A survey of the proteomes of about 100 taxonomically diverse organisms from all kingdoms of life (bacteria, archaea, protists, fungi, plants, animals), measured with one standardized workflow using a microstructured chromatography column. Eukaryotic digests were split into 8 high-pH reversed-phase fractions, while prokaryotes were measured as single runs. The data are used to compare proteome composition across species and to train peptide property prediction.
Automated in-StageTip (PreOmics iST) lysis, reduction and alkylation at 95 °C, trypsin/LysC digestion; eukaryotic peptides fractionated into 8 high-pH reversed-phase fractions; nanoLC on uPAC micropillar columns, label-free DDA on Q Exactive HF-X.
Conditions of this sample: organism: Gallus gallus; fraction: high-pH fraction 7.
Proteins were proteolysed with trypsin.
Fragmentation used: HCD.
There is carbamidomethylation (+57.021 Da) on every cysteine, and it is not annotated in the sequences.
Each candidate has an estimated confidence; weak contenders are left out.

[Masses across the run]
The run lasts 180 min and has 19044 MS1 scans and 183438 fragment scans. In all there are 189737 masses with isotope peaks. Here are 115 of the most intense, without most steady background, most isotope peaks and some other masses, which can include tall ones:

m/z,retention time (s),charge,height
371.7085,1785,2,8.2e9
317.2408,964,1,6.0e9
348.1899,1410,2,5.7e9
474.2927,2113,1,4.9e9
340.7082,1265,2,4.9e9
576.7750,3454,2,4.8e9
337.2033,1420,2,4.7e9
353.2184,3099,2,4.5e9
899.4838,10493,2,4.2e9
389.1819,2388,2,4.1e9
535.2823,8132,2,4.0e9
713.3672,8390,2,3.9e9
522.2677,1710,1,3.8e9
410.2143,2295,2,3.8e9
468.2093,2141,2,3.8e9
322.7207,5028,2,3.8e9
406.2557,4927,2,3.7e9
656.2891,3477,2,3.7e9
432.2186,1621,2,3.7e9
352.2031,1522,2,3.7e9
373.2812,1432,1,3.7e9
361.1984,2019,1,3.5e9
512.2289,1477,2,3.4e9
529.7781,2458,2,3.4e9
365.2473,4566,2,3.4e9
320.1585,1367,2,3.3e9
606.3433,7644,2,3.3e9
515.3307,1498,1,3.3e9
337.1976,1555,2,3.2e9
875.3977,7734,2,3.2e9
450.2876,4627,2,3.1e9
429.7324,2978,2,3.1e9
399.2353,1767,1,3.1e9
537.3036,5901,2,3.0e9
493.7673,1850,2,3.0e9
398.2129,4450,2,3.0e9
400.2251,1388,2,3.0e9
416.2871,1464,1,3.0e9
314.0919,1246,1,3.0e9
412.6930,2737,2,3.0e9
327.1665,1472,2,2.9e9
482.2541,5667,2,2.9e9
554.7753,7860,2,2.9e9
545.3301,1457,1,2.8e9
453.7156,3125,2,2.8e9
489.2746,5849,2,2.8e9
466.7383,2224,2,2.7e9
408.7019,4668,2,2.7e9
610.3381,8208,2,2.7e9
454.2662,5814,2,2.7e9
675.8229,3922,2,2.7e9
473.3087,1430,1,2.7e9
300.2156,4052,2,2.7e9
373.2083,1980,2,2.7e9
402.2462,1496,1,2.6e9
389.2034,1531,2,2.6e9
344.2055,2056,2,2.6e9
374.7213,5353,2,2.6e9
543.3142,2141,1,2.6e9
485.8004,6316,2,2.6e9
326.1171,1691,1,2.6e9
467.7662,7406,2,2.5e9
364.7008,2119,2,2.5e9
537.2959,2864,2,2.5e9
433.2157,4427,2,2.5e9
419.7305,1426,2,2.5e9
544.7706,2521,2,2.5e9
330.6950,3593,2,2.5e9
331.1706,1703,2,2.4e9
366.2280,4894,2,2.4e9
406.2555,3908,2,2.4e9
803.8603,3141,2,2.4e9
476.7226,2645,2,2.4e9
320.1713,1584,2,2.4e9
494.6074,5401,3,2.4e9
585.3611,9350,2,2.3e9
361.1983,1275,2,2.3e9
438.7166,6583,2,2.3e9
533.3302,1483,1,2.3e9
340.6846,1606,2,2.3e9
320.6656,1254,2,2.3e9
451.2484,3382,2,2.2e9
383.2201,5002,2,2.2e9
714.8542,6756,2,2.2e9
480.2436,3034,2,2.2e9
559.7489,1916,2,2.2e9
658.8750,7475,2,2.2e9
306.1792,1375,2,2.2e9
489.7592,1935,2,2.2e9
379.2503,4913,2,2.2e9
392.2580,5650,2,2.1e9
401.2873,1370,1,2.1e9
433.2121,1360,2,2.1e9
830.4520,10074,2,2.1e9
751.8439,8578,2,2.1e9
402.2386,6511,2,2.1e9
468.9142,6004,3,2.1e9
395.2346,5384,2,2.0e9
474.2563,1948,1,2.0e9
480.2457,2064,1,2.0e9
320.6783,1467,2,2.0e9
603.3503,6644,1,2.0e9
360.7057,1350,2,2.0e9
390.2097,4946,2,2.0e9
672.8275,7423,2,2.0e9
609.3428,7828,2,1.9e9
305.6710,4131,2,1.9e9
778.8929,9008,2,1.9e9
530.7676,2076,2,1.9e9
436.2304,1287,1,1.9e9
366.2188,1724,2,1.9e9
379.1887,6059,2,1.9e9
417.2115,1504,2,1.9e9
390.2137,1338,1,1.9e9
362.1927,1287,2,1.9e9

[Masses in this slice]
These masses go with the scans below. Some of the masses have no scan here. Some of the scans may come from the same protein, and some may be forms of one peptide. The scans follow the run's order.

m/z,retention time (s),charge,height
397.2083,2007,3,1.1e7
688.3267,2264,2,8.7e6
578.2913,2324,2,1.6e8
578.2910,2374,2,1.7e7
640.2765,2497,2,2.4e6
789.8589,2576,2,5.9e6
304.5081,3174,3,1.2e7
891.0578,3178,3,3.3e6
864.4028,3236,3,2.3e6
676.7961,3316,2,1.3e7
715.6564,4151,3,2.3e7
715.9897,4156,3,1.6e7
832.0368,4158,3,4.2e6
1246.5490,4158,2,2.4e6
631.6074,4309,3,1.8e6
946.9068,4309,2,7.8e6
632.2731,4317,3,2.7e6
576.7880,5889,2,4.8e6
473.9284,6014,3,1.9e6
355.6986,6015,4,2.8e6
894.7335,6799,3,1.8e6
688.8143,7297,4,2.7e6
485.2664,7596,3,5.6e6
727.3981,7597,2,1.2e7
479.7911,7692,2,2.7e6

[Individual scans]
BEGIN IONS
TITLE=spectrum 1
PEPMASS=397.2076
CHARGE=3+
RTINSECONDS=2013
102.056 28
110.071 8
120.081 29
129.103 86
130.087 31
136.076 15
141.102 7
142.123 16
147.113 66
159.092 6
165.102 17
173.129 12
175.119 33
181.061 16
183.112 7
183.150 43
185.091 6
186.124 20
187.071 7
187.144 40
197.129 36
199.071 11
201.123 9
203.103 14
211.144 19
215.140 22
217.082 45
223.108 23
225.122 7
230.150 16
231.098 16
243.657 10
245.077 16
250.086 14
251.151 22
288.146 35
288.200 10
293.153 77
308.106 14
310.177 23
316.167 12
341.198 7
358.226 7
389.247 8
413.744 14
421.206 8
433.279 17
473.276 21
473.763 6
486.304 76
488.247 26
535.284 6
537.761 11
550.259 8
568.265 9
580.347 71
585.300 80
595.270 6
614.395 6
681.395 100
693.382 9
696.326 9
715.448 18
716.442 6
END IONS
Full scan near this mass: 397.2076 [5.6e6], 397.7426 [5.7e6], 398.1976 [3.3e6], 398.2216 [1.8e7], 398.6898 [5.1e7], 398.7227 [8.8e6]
Assignments: 486.304 y4; 217.082 a2; 175.119 y1; 102.056 immonium E; 473.276 y8++; 186.124 y3-H2O++; 715.448 y6; 245.077 b2; 413.744 y7-H2O++; 243.657 y4++; 288.200 y2; 389.247 y3; 358.226 y6++; 614.395 y5
Hits:
* DETETKPTIR | secure

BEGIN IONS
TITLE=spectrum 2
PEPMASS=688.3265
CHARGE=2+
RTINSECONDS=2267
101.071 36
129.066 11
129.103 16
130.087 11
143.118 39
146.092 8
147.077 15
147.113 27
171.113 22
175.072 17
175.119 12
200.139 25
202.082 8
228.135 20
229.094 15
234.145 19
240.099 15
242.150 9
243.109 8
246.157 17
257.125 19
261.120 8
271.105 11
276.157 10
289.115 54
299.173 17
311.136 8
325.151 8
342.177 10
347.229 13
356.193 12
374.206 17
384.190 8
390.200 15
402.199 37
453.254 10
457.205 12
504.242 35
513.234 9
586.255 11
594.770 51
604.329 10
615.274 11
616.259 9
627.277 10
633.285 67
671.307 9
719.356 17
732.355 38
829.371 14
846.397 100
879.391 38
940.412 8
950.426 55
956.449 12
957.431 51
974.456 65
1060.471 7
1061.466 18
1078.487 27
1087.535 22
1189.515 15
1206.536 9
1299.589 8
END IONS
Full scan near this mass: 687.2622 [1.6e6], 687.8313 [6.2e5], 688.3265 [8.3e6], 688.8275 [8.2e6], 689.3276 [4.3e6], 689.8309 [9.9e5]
Assignments: 846.397 y7; 633.285 y5; 974.456 y8; 289.115 b3; 957.431 y8-NH3; 732.355 y6; 402.199 b4; 101.071 immonium Q; 504.242 y4; 147.113 y1; 200.139 internal NL-CO; 1087.535 y9; 228.135 internal NL; 374.206 a4; 175.072 b2; 129.103 y1-H2O; 390.200 y3; 147.077 a2; 229.094 internal NN; 829.371 y7-NH3; 956.449 y8-H2O; 356.193 internal NLQ; 457.205 internal NVEN; 130.087 y1-NH3; 271.105 b3-H2O; 615.274 y5-H2O; 342.177 internal QNV; 627.277 b6-NH3; 276.157 y2; 513.234 b5-NH3; 616.259 y5-NH3; 242.150 internal LQ; 384.190 b4-H2O; 261.120 a3; 202.082 internal SN; 243.109 internal QN
Hits:
* SSNLQNVENNEK | secure
Likely also present: AVQQACDQELSK/2 at m/z 688.83, with 171.113 b2; 234.145 y2; 299.173 b3; 347.229 y3; 604.329 y5; 719.356 y6; 879.391 y7; 950.426 y8; 1078.487 y9

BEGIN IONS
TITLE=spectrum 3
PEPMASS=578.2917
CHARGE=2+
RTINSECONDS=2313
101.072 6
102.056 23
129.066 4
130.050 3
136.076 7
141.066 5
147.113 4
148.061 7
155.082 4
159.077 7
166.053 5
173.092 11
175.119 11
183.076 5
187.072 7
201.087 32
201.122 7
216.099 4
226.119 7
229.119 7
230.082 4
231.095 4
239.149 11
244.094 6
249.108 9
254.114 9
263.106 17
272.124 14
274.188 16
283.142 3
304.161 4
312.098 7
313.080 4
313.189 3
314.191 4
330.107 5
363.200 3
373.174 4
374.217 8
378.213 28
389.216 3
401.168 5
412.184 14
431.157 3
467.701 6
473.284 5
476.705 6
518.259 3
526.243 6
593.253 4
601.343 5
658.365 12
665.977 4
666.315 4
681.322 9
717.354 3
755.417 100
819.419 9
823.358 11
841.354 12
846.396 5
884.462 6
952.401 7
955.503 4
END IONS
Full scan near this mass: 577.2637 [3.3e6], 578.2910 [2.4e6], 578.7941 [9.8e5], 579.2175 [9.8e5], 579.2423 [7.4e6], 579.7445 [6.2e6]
Assignments: 755.417 y9; 201.087 b2; 378.213 y9++; 102.056 a1; 272.124 b3; 658.365 y8; 175.119 y1; 173.092 a2; 254.114 b3-H2O; 374.217 y4; 101.072 internal GA-CO; 884.462 y10; 183.076 b2-H2O; 601.343 y7; 473.284 y5; 401.168 b4; 955.503 y11; 155.082 internal PG; 373.174 a4; 129.066 internal GA; 313.189 internal AVAA; 283.142 internal PGGA
Hits:
* EAAEPGGAVAAGR | secure

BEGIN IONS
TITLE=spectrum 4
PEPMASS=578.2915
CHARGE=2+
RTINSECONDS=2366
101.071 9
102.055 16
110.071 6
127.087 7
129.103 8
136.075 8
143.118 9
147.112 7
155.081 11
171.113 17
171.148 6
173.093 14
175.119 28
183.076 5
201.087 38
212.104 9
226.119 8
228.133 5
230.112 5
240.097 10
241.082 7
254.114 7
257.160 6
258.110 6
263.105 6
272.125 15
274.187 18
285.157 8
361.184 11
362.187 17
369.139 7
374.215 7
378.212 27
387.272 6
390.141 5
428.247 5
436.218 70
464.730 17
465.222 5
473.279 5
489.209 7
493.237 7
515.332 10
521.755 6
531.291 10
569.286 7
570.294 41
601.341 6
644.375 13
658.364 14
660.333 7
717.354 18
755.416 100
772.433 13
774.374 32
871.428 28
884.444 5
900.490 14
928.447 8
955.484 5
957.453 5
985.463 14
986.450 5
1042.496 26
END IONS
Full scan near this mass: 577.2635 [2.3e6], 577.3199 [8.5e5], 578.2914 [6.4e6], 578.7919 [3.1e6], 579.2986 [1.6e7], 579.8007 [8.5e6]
Same precursor as scan 3. Recurring here: that scan's b3, y1, y4, y5, y7, y8, y9 and y9++.
Assignments: 755.416 y9; 201.087 b2; 175.119 y1; 378.212 y9++; 102.055 a1; 272.125 b3; 658.364 y8; 173.093 a2; 212.104 internal PGG; 285.157 internal GGAV; 254.114 b3-H2O; 569.286 parent-H2O++; 374.215 y4; 601.341 y7; 473.279 y5; 183.076 b2-H2O; 228.133 internal GAV
Hits:
* EAAEPGGAVAAGR | secure

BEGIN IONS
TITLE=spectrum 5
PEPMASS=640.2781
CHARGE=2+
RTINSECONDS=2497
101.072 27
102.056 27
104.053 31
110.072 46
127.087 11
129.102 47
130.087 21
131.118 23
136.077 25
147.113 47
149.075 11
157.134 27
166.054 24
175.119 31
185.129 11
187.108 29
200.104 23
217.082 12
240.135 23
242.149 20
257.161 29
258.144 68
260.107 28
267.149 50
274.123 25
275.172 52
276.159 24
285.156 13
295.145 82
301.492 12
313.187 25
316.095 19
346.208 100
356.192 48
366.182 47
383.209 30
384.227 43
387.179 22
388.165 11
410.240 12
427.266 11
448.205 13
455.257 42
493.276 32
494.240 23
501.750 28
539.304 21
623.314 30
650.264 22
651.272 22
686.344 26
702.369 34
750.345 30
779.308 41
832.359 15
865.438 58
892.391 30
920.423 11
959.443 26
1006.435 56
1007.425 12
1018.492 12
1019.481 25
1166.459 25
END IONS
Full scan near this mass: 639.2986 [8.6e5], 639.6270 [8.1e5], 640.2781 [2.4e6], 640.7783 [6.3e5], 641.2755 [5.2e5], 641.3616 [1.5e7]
Assignments: 258.144 y2-H2O; 1006.435 y9; 129.102 y1-H2O; 147.113 y1; 779.308 y7; 892.391 y8; 102.056 immonium E; 1166.459 y10; 274.123 b2; 276.159 y2; 650.264 y6; 130.087 y1-NH3; 832.359 b7; 448.205 y4; 388.165 b3
Hits:
* ICNLESDGDEK | secure

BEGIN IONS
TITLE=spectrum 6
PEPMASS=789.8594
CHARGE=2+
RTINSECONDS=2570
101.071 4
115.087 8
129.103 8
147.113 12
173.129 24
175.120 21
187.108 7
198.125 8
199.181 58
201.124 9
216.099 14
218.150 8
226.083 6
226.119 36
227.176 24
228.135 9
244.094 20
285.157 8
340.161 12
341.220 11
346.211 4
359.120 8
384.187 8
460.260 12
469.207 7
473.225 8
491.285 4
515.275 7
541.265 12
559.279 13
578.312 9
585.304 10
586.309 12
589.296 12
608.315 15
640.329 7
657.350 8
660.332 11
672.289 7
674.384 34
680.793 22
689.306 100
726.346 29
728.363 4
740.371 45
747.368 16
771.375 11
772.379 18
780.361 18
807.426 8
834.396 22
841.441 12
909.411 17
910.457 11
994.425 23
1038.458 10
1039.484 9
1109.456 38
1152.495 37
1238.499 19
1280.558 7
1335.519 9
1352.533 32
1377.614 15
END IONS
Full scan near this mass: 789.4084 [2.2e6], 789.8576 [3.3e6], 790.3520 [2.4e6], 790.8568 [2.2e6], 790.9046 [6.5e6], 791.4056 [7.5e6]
Assignments: 199.181 a2; 1109.456 y10; 1352.533 y12; 227.176 b2; 994.425 y9; 834.396 y8; 1238.499 y11; 747.368 y7; 589.296 y5; 147.113 y1; 660.332 y6; 341.220 b3; 1335.519 y12-NH3; 201.124 y2-NH3; 359.120 internal NED; 218.150 y2; 129.103 y1-H2O; 346.211 y3; 101.071 immonium Q
Hits:
* LINEDCSSAENQAK | secure

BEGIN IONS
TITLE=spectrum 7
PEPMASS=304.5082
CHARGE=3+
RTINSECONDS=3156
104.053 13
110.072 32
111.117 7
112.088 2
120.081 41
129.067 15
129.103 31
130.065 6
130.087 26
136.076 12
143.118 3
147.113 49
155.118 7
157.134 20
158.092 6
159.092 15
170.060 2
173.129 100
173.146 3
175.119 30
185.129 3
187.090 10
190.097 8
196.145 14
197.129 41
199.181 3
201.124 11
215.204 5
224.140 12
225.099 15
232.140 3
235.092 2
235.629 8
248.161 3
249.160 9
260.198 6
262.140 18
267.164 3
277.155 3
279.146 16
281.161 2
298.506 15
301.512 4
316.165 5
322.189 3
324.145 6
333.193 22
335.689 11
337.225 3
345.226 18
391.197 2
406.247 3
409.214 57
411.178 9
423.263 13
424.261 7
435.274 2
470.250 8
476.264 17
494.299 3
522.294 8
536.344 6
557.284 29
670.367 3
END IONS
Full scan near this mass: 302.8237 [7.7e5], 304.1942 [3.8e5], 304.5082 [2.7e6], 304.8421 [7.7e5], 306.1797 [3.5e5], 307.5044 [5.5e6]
Assignments: 147.113 y1; 110.072 immonium H; 129.103 y1-H2O; 557.284 y4; 130.087 y1-NH3; 333.193 y2; 279.146 y4++; 159.092 immonium W; 298.506 parent-H2O+++; 224.140 b2-H2O; 335.689 y5++; 411.178 internal SHW; 470.250 y3; 235.629 y3++; 424.261 b4-H2O; 316.165 y2-NH3; 670.367 y5; 337.225 b3-H2O; 281.161 b5-H2O++
Hits:
* QIISHWK | secure

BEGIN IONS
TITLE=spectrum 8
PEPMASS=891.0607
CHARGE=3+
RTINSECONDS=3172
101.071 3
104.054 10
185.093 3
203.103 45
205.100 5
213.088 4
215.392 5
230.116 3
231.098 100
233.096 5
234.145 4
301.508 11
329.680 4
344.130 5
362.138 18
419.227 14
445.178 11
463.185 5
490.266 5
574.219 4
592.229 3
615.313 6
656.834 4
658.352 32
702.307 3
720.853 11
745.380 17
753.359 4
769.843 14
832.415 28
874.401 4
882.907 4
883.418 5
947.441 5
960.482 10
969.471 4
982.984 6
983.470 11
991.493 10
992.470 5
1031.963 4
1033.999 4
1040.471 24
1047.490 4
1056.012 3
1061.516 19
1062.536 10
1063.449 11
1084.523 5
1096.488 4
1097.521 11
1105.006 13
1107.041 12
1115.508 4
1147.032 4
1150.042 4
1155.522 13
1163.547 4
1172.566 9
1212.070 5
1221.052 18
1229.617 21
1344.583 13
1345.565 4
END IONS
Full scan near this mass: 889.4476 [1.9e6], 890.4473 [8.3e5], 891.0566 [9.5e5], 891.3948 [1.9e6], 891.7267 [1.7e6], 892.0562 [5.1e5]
Assignments: 231.098 b2; 203.103 a2; 658.352 y7; 832.415 y9; 1040.471 y20++; 1229.617 y13; 1061.516 y11; 362.138 b3; 1221.052 y23++; 745.380 y8; 419.227 y4; 1155.522 y22++; 1344.583 b12-H3PO4; 1105.006 y21++; 445.178 b4-H2O; 1063.449 b9; 991.493 y20-H3PO4++; 104.054 immonium M; 960.482 y10; 615.313 y13++; 233.096 internal MT; 490.266 y5; 344.130 b3-H2O; 463.185 b4; 947.441 y18++; 205.100 internal MT-CO; 1096.488 y21-NH3++; 1031.963 y20-NH3++; 234.145 y2; 329.680 y7++; 874.401 y17-NH3++; 656.834 y14-H3PO4++; 574.219 b5-H2O; 882.907 y17++; 213.088 b2-H2O; 101.071 immonium Q; 230.116 internal TQ; 1056.012 y21-H3PO4++; 185.093 internal SP; 592.229 b5
Hits:
* TEMTEGEERPTT[Phospho]PATQSSPAAGQSK | favoured
* TEMTEGEERPT[Phospho]TPATQSSPAAGQSK | outside chance
Localization is not certain.

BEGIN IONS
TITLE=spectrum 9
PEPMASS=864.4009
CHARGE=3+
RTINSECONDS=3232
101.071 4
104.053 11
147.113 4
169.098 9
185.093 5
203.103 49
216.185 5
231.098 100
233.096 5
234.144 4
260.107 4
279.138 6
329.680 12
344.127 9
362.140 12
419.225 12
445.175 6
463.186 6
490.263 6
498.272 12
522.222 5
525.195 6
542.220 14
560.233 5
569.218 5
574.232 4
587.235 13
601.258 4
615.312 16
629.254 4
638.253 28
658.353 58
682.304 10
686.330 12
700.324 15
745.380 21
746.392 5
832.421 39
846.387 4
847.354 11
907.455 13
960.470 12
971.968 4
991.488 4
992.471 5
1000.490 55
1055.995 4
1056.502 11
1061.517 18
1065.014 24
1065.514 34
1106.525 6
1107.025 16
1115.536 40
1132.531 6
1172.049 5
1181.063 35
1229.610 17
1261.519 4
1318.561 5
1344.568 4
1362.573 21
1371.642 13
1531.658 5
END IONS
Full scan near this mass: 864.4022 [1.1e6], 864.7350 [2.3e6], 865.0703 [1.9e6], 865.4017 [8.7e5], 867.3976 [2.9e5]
Assignments: 231.098 b2; 658.353 y7; 1000.490 y20++; 203.103 a2; 1115.536 y22++; 832.421 y9; 1181.063 y23++; 1065.514 y21++ isotope; 1065.014 y21++; 745.380 y8; 1362.573 b12; 1061.517 y11; 1229.610 y13; 1107.025 y22-NH3++; 615.312 y13++; 907.455 y18++; 362.140 b3; 960.470 y10; 419.225 y4; 329.680 y7++; 104.053 immonium M; 1056.502 y21-NH3++; 344.127 b3-H2O; 169.098 internal PA; 490.263 y5; 463.186 b4; 445.175 b4-H2O; 1106.525 y22-H2O++; 185.093 internal SP; 1172.049 y23-H2O++; 233.096 internal MT; 971.968 y19++; 1055.995 y21-H2O++; 234.144 y2; 991.488 y20-H2O++; 101.071 immonium Q; 147.113 y1; 1261.519 b11; 1344.568 b12-H2O
Hits:
* TEMTEGEERPTTPATQSSPAAGQSK | secure

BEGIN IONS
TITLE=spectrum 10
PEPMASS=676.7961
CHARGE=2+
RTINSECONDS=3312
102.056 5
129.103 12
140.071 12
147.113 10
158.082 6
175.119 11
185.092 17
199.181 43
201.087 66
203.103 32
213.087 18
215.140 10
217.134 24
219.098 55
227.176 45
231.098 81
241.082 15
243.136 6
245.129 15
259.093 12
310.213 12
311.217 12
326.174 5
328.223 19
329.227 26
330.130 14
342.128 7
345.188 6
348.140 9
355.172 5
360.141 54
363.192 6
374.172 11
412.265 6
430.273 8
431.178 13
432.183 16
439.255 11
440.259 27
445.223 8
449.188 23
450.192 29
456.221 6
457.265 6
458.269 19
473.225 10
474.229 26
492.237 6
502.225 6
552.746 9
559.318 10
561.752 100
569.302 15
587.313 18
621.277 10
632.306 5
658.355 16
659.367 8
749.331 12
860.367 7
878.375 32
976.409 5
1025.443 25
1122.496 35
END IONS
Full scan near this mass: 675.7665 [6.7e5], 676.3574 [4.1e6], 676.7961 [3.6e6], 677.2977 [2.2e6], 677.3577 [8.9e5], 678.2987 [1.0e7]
Assignments: 561.752 y9++; 231.098 b2; 360.141 internal EET; 1122.496 y9; 203.103 a2; 878.375 y7; 1025.443 y8; 213.087 b2-H2O; 431.178 y7-NH3++; 749.331 y6; 129.103 y1-H2O; 374.172 internal PFE; 147.113 y1; 621.277 y5; 552.746 y9-H2O++; 860.367 y7-H2O; 342.128 internal EET-H2O; 363.192 y3; 102.056 a1
Hits:
* ETPFEQEETDK | secure

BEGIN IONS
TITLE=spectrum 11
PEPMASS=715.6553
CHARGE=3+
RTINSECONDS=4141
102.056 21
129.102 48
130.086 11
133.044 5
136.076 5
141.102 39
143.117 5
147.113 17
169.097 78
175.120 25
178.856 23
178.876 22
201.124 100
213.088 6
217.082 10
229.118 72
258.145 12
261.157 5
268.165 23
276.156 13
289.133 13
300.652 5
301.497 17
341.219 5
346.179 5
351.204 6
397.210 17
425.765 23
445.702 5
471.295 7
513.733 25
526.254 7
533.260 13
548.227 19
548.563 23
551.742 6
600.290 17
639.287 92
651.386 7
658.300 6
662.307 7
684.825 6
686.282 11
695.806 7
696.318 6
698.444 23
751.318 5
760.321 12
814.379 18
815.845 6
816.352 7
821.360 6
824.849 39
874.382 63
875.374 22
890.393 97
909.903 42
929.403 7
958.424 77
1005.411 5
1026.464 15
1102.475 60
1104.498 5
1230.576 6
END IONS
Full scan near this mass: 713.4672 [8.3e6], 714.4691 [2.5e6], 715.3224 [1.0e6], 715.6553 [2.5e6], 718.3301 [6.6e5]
Assignments: 201.124 a2; 890.393 y7; 639.287 y16+++; 169.097 internal PA; 958.424 y16++; 229.118 b2; 874.382 y14++; 1102.475 y9; 129.102 y1-H2O; 909.903 y15++; 141.102 internal PA-CO; 824.849 y13++; 268.165 internal PAV; 102.056 immonium E; 397.210 b4; 147.113 y1; 276.156 y2; 533.260 y4; 289.133 internal CK; 760.321 y12++; 258.145 y2-H2O; 130.086 y1-NH3; 686.282 internal PAVEEC; 816.352 y13-H2O++ isotope; 662.307 y5; 526.254 internal PAVEE; 695.806 y11++; 551.742 y9++; 213.088 internal PD; 1230.576 y10; 815.845 y13-H2O++; 445.702 y7++; 751.318 y12-H2O++; 133.044 immonium C(cam); 1005.411 y8
Hits:
* VEPAVEECKPDPMEQEEK via the M+1 peak | secure

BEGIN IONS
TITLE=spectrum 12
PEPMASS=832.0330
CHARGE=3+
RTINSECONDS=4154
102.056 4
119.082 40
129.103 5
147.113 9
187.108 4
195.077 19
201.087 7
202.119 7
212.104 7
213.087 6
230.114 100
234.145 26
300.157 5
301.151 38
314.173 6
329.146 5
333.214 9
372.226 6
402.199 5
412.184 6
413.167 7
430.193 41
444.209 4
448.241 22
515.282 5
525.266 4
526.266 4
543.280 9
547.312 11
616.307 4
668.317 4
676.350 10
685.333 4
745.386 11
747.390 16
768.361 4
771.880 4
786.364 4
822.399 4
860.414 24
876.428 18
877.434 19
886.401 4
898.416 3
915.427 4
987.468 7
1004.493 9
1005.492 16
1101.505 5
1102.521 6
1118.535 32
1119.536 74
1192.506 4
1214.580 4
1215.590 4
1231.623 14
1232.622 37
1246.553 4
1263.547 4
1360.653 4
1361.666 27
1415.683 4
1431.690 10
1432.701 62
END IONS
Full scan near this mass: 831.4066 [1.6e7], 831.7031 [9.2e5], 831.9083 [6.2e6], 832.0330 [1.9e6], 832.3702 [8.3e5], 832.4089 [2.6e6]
Assignments: 860.414 y9; 745.386 y8; 147.113 y1; 372.226 y4; 129.103 y1-H2O; 1246.553 y13; 102.056 immonium E; 444.209 b4; 898.416 b8-H2O
Hits:
* ISENLQ[Deamidated]TESDEGDDVDGSTQGPAK via the M+1 peak | uncertain
* ISENLQTESDEGDDVDGSTQGPAK via the M+2 peak | outside chance
* ISEN[Deamidated]LQTESDEGDDVDGSTQGPAK via the M+1 peak | outside chance
The extra dalton could be deamidation or an isotope peak.

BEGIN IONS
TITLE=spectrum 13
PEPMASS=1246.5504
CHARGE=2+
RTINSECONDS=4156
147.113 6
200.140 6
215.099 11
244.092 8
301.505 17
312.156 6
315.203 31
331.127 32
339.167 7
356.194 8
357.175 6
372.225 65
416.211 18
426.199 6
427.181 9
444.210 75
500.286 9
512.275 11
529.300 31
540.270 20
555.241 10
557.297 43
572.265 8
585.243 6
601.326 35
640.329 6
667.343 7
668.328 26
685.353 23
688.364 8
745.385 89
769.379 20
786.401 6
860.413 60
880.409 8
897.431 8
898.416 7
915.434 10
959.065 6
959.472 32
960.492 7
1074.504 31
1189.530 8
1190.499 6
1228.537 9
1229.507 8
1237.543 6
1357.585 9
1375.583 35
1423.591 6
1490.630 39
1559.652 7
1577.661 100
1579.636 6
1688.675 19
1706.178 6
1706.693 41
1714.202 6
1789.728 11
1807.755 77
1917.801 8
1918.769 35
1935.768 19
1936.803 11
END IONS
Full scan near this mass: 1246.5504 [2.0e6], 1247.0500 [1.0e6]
Assignments: 1577.661 y16; 745.385 y8; 1807.755 y18; 444.210 b4; 372.225 y4; 860.413 y9; 557.297 b5; 1706.693 y17; 1490.630 y15; 601.326 y6; 1375.583 y14; 1918.769 y19-NH3; 331.127 internal SEN; 959.472 y10; 529.300 a5; 1074.504 y11; 315.203 y3; 668.328 b6-NH3; 685.353 b6; 540.270 b5-NH3; 769.379 b7-NH3; 1688.675 y17-H2O; 416.211 a4; 1789.728 y18-H2O; 915.434 b8; 1357.585 y14-H2O; 500.286 y5; 427.181 b4-NH3; 1228.537 b11-H2O; 688.364 y7; 356.194 internal NLQ; 1229.507 b11-NH3; 244.092 internal EN; 1189.530 y12; 897.431 b8-H2O; 1917.801 y19-H2O; 339.167 internal ENL-H2O; 898.416 b8-NH3; 667.343 b6-H2O; 1559.652 y16-H2O; 200.140 y2-H2O; 426.199 b4-H2O; 312.156 b3-H2O; 357.175 internal ENL; 1237.543 parent-H2O++; 147.113 y1; 786.401 b7
Hits:
* ISENLQTESDEGDDVDGSTQGPAK | secure

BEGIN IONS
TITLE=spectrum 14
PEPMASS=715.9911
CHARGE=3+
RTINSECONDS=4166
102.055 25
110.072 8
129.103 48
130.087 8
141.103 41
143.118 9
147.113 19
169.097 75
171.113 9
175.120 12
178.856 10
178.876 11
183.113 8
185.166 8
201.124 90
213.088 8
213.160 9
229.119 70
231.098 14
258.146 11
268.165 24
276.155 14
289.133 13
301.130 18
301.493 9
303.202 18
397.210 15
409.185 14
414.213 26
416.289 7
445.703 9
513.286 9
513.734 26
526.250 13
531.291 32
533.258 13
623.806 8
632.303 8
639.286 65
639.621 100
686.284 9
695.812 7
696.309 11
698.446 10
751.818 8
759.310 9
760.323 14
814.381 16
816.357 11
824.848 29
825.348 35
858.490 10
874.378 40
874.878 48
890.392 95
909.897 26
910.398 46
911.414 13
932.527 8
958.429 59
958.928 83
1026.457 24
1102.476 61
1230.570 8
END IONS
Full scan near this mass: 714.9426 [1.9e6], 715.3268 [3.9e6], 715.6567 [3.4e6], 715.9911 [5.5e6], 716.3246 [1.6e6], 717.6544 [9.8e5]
Assignments: 639.621 y16+++ isotope; 890.392 y7; 201.124 a2; 958.928 y16++ isotope; 229.119 b2; 639.286 y16+++; 1102.476 y9; 958.429 y16++; 129.103 y1-H2O; 874.878 y14++ isotope; 910.398 y15++ isotope; 874.378 y14++; 825.348 y13++ isotope; 824.848 y13++; 909.897 y15++; 102.055 immonium E; 268.165 internal PAV; 147.113 y1; 397.210 b4; 760.323 y12++; 276.155 y2; 526.250 internal PAVEE; 533.258 y4; 258.146 y2-H2O; 696.309 y11++ isotope; 686.284 internal PAVEEC; 445.703 y7++; 1230.570 y10; 130.087 y1-NH3; 751.818 y12-NH3++; 695.812 y11++
Hits:
* VEPAVEECKPDPMEQEEK via the M+2 peak | secure

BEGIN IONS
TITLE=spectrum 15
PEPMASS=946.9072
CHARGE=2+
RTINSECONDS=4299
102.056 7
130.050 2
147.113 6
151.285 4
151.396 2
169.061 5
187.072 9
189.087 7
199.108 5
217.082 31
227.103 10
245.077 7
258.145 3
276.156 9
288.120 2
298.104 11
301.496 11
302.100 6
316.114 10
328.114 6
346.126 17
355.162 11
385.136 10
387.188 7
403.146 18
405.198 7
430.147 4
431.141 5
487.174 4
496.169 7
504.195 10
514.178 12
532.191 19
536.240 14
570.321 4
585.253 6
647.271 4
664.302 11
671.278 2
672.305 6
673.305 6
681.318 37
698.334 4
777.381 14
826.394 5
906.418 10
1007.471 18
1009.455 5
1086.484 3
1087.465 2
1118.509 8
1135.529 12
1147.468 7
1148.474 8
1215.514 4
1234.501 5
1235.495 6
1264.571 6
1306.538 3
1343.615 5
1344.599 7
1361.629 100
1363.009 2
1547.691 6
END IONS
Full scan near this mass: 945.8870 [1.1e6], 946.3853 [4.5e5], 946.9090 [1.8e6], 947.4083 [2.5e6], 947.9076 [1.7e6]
Assignments: 1361.629 y11; 681.318 y11++; 217.082 b2; 532.191 b5; 1007.471 y8; 403.146 b4; 346.126 b3; 777.381 y6; 536.240 y4; 514.178 b5-H2O; 1135.529 y9; 664.302 y5; 298.104 internal EGE-H2O; 355.162 internal PEQ; 227.103 internal EP; 906.418 y7; 316.114 internal EGE; 385.136 b4-H2O; 504.195 a5; 187.072 internal EG; 276.156 y2; 1118.509 y9-NH3; 102.056 immonium E; 387.188 y3-H2O; 405.198 y3; 189.087 a2; 245.077 internal DE; 1344.599 y11-NH3; 1264.571 y10; 147.113 y1; 1547.691 y13; 302.100 internal DEG; 672.305 y11-H2O++; 328.114 b3-H2O; 585.253 internal PEQTE; 431.141 internal DEGE; 169.061 internal EG-H2O; 1343.615 y11-H2O; 199.108 internal EP-CO; 647.271 y5-NH3; 698.334 internal PEQTEL; 258.145 y2-H2O
Hits:
* TDEGEPEQTELQMEEK | secure

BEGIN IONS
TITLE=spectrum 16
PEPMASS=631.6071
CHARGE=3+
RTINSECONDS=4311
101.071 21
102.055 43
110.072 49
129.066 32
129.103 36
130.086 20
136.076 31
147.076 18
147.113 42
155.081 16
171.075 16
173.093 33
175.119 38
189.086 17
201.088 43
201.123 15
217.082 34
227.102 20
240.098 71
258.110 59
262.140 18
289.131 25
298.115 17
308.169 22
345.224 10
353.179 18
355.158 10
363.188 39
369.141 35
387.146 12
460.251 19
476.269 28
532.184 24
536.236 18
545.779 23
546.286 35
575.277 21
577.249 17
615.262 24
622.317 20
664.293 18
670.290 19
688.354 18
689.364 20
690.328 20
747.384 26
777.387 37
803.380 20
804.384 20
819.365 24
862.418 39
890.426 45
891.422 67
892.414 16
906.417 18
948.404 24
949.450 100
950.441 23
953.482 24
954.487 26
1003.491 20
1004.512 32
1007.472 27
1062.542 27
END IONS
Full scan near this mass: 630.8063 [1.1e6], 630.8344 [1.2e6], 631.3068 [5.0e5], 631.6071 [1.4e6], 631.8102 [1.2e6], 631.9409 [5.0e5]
The same neutral mass as scan 15, at another charge and at about the same time. Shared peaks include that scan's b2, b5, y1, y4, y5, y6, y7 and y8.
Assignments: 102.055 immonium E; 147.113 y1; 777.387 y6; 129.103 y1-H2O; 217.082 b2; 1007.472 y8; 532.184 b5; 101.071 immonium Q; 130.086 y1-NH3; 664.293 y5; 536.236 y4; 906.417 y7; 189.086 a2
Hits:
* TDEGEPEQTELQMEEK | probable
Likely also present: EALSDDGVITDK/2 at m/z 631.81, with 201.088 b2; 262.140 y2; 363.188 y3; 476.269 y4; 747.384 y7; 862.418 y8; 949.450 y9

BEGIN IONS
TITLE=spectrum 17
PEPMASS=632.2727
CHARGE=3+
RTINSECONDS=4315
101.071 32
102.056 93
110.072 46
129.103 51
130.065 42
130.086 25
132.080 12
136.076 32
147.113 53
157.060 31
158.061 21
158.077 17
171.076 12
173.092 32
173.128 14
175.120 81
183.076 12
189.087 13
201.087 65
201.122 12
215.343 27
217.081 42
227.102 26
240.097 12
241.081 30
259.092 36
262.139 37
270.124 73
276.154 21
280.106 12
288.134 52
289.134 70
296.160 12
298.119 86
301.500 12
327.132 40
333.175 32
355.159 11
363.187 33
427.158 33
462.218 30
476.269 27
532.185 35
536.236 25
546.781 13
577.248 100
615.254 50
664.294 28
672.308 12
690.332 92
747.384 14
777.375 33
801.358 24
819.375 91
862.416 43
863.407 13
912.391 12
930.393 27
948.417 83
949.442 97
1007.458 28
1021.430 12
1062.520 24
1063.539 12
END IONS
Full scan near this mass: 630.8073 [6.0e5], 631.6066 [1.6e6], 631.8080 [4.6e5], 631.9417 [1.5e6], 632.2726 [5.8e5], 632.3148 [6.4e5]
Assignments: 102.056 immonium E; 147.113 y1; 129.103 y1-H2O; 217.081 b2; 532.185 b5; 777.375 y6; 101.071 immonium Q; 1007.458 y8; 664.294 y5; 536.236 y4; 130.086 y1-NH3; 276.154 y2; 189.087 a2; 672.308 y11-H2O++
Hits:
* TDEGEPEQTELQMEEK via the M+2 peak | favoured
* TDEGEPEQ[Deamidated]TELQMEEK via the M+1 peak | outside chance
The extra dalton could be deamidation or an isotope peak.

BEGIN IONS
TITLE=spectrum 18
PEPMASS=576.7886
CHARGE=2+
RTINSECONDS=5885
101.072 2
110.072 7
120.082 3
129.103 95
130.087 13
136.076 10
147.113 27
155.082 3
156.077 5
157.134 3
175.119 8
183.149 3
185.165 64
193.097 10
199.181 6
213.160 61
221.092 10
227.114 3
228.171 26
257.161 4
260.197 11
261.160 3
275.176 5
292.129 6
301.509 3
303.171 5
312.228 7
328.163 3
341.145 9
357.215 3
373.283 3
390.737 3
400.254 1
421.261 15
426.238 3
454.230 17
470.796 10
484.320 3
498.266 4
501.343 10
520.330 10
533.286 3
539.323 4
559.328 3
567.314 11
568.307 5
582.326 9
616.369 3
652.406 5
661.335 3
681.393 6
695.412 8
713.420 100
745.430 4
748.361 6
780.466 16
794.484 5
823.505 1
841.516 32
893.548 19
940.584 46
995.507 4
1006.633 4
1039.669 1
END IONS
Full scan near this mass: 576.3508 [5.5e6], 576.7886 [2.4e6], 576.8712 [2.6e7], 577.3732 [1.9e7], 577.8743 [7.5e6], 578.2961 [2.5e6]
Assignments: 221.092 b2; 136.076 immonium Y; 193.097 a2; 110.072 immonium H; 748.361 y7; 292.129 b3; 156.077 y1; 498.266 y5; 328.163 y3; 661.335 y6; 227.114 y2
Hits:
* GYALSYGITAH | probable

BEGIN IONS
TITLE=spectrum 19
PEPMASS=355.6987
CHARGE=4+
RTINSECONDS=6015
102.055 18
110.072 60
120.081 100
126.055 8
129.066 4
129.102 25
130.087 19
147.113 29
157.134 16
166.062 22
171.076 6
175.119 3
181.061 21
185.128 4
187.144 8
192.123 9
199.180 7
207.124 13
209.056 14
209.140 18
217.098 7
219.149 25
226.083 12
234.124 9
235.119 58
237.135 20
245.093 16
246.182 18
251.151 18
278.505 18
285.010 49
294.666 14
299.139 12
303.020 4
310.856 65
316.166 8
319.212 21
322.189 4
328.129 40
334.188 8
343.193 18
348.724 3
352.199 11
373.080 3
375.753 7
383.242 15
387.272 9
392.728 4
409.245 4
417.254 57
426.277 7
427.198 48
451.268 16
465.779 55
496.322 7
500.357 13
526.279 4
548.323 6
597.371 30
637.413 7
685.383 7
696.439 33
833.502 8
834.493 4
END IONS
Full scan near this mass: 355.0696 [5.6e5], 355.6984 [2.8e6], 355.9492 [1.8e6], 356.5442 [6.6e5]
Assignments: 120.081 immonium F; 310.856 y8+++; 110.072 immonium H; 235.119 internal PH; 417.254 y7++; 465.779 y8++; 696.439 y6; 597.371 y5; 147.113 y1; 129.102 y1-H2O; 237.135 internal HV; 130.087 y1-NH3; 278.505 y7+++; 251.151 internal LH; 102.055 a1; 246.182 y2; 209.140 internal HV-CO; 451.268 internal HVTL; 383.242 y3; 207.124 internal PH-CO; 226.083 b2-H2O; 352.199 internal TLH; 192.123 y3++; 334.188 internal VPH; 833.502 y7; 496.322 y4; 685.383 internal PHVTLH; 548.323 internal PHVTL; 348.724 y6++
Hits:
* ENFVPHVTLHVK | secure

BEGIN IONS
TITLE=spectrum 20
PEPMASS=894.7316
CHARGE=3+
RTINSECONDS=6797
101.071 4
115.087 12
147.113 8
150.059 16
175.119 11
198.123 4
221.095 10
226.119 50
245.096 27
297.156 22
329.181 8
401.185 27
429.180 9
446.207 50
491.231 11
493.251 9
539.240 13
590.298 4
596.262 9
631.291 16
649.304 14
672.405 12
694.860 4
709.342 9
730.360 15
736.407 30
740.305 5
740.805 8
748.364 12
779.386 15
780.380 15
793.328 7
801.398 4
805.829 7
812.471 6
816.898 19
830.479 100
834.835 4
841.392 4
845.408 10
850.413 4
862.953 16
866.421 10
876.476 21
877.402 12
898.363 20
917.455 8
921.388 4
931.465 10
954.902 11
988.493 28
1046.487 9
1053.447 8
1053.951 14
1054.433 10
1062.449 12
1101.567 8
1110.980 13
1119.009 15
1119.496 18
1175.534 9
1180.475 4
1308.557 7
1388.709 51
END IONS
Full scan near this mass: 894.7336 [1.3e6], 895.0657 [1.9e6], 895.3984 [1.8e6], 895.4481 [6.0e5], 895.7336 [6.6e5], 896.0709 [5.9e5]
Assignments: 446.207 y4; 297.156 internal PQA; 898.363 b15++; 150.059 y1; 1119.009 b19++; 1053.951 b18-NH3++; 1062.449 b18++; 954.902 b16++; 221.095 y2; 429.180 y4-NH3; 1053.447 b18-H2O++; 329.181 internal QIS; 740.805 b12++ isotope; 805.829 b13++; 1308.557 b10; 793.328 b6; 740.305 b12++; 921.388 b7; 1180.475 b9; 101.071 immonium Q
Hits:
* MQHHMQQMQQGNMGQISQLPQAM | secure

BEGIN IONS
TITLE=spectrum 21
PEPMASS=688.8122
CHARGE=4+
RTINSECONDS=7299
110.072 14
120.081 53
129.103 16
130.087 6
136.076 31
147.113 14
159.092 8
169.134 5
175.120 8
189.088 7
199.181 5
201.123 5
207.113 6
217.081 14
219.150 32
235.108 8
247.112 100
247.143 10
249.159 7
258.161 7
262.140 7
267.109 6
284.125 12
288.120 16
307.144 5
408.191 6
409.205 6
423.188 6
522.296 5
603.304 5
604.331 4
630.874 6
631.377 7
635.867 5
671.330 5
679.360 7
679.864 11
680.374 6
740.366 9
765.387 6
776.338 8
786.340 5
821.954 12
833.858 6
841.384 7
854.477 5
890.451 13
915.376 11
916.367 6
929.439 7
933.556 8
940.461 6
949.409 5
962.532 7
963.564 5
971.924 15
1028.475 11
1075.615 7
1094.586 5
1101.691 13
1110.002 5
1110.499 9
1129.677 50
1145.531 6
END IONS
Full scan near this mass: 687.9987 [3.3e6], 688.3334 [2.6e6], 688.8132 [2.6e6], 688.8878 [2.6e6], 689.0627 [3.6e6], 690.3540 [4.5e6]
Assignments: 120.081 immonium F; 219.150 a2; 136.076 immonium Y; 129.103 y1-H2O; 288.120 internal SEA; 971.924 y15++; 110.072 immonium H; 147.113 y1; 915.376 y14++; 1028.475 y16++; 247.143 b2; 1110.499 y17++ isotope; 776.338 y12++; 130.087 y1-NH3; 408.191 y3; 1145.531 y18++; 833.858 y13++; 949.409 y7; 1110.002 y17++; 307.144 y2; 786.340 y6
Hits:
* VFSEAYLLYDHEAQHYNTYTCK | secure

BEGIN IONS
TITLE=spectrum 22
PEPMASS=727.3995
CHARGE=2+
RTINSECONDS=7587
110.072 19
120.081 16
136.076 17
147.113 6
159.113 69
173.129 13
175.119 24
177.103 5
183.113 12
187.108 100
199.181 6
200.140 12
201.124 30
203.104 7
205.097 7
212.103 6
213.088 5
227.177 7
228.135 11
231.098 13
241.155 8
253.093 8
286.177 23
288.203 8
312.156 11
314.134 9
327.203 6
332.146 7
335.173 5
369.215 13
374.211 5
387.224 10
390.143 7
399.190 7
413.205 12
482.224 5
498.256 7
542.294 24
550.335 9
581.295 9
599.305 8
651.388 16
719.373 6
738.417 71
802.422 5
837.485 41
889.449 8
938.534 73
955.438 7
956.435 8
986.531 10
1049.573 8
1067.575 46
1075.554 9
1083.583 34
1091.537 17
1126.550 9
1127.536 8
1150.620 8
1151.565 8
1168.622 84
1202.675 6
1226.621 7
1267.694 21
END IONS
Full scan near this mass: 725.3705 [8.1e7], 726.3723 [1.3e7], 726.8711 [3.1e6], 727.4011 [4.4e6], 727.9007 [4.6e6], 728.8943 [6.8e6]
Assignments: 187.108 b2; 1168.622 y10; 938.534 y8; 738.417 y6; 159.113 a2; 1067.575 y9; 837.485 y7; 201.124 internal VT; 175.119 y1; 286.177 b3; 1267.694 y11; 136.076 immonium Y; 651.388 y5; 231.098 internal TE; 173.129 internal VT-CO; 369.215 b4-H2O; 183.113 internal VT-H2O; 387.224 b4; 314.134 internal TET-H2O; 550.335 y4; 599.305 b6-H2O; 288.203 y2; 1150.620 y10-H2O; 1049.573 y9-H2O; 332.146 internal TET; 203.104 internal TE-CO; 498.256 b5-H2O; 213.088 internal TE-H2O
Hits:
* SVVTETVSTYVIR | secure

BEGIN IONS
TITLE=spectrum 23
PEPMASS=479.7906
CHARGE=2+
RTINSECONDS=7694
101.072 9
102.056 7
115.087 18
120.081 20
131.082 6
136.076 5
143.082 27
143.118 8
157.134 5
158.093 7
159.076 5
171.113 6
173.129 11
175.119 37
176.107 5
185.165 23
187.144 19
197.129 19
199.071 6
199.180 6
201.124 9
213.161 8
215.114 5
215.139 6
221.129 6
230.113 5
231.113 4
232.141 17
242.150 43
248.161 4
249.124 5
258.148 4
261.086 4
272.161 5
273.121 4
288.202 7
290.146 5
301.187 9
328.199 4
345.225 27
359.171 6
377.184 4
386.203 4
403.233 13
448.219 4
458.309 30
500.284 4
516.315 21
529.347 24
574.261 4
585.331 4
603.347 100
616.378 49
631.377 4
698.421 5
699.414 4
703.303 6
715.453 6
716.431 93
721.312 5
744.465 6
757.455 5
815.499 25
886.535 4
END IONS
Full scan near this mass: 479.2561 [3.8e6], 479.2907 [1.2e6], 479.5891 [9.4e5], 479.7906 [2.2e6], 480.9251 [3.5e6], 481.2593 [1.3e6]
Assignments: 603.347 y5; 716.431 y6; 242.150 b3; 175.119 y1; 143.082 b2; 815.499 y7; 185.165 internal VL-CO; 516.315 y4; 115.087 a2; 403.233 y3; 173.129 internal LS-CO; 201.124 internal LS; 143.118 internal AV-CO; 213.161 internal VL; 158.093 y1-NH3; 171.113 internal AV; 290.146 y2; 698.421 y6-H2O; 386.203 y3-NH3; 886.535 y8; 273.121 y2-NH3; 585.331 y5-H2O
Hits:
* AAVLSLLDR via the M+1 peak | secure

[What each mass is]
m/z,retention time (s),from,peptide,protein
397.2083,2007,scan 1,DETETKPTIR,ZNF292
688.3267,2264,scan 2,SSNLQNVENNEK,ZNF292
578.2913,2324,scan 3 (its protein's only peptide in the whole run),EAAEPGGAVAAGR,EXOSC6 (rests on one peptide)
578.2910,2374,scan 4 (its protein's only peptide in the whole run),EAAEPGGAVAAGR,EXOSC6 (rests on one peptide)
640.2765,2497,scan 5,ICNLESDGDEK,ZNF292
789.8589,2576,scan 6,LINEDCSSAENQAK,ZNF292
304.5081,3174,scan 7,QIISHWK,EP300 (or a close relative)
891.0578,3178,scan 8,TEMTEGEERPTT[Phospho]PATQSSPAAGQSK (site uncertain),EP300
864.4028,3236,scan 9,TEMTEGEERPTTPATQSSPAAGQSK,EP300
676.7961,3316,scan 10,ETPFEQEETDK,ZNF292
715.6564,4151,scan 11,VEPAVEECKPDPMEQEEK via the M+1 peak,EP300
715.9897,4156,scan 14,VEPAVEECKPDPMEQEEK via the M+2 peak,EP300
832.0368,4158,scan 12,ISENLQ[Deamidated]TESDEGDDVDGSTQGPAK via the M+1 peak (uncertain),"DGKQ, if the peptide is right"
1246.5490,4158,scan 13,ISENLQTESDEGDDVDGSTQGPAK,DGKQ
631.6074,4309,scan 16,TDEGEPEQTELQMEEK,EP300
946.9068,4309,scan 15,TDEGEPEQTELQMEEK,EP300
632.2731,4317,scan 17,TDEGEPEQTELQMEEK via the M+2 peak (uncertain),EP300
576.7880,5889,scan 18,GYALSYGITAH,FANCA
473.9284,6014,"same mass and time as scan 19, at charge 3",ENFVPHVTLHVK,ZNF292
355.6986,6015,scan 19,ENFVPHVTLHVK,ZNF292
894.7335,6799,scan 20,MQHHMQQMQQGNMGQISQLPQAM,EP300
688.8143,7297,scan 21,VFSEAYLLYDHEAQHYNTYTCK,ZNF292
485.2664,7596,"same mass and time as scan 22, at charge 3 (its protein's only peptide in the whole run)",SVVTETVSTYVIR,TAF3 (rests on one peptide)
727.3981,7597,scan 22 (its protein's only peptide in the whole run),SVVTETVSTYVIR,TAF3 (rests on one peptide)
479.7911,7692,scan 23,AAVLSLLDR via the M+1 peak,FANCA

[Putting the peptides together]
- Scans 1, 2, 5, 6, 10, 19 and 21: 7 peptides of Zinc finger protein 292 (ZNF292, A0A8V0XLS8). These scans cover residues 85-95, 407-418, 614-635, 965-976, 1987-1996, 2264-2274 and 2321-2334 of its 2552 residues.
- Scans 7, 8, 9, 11, 14, 15, 16, 17 and 20: 5 peptides of histone acetyltransferase (EP300, A0A8V0YJ98). These scans cover residues 406-412, 996-1011, 1016-1033, 1039-1063 and 2262-2284 of its 2450 residues. 1 of the peptides could also come from a close relative.
- Scans 18 and 23: 2 peptides of Fanconi anemia complementation group A (FANCA, A0A8V0XVX0). These scans cover residues 134-142 and 1199-1209 of its 1522 residues.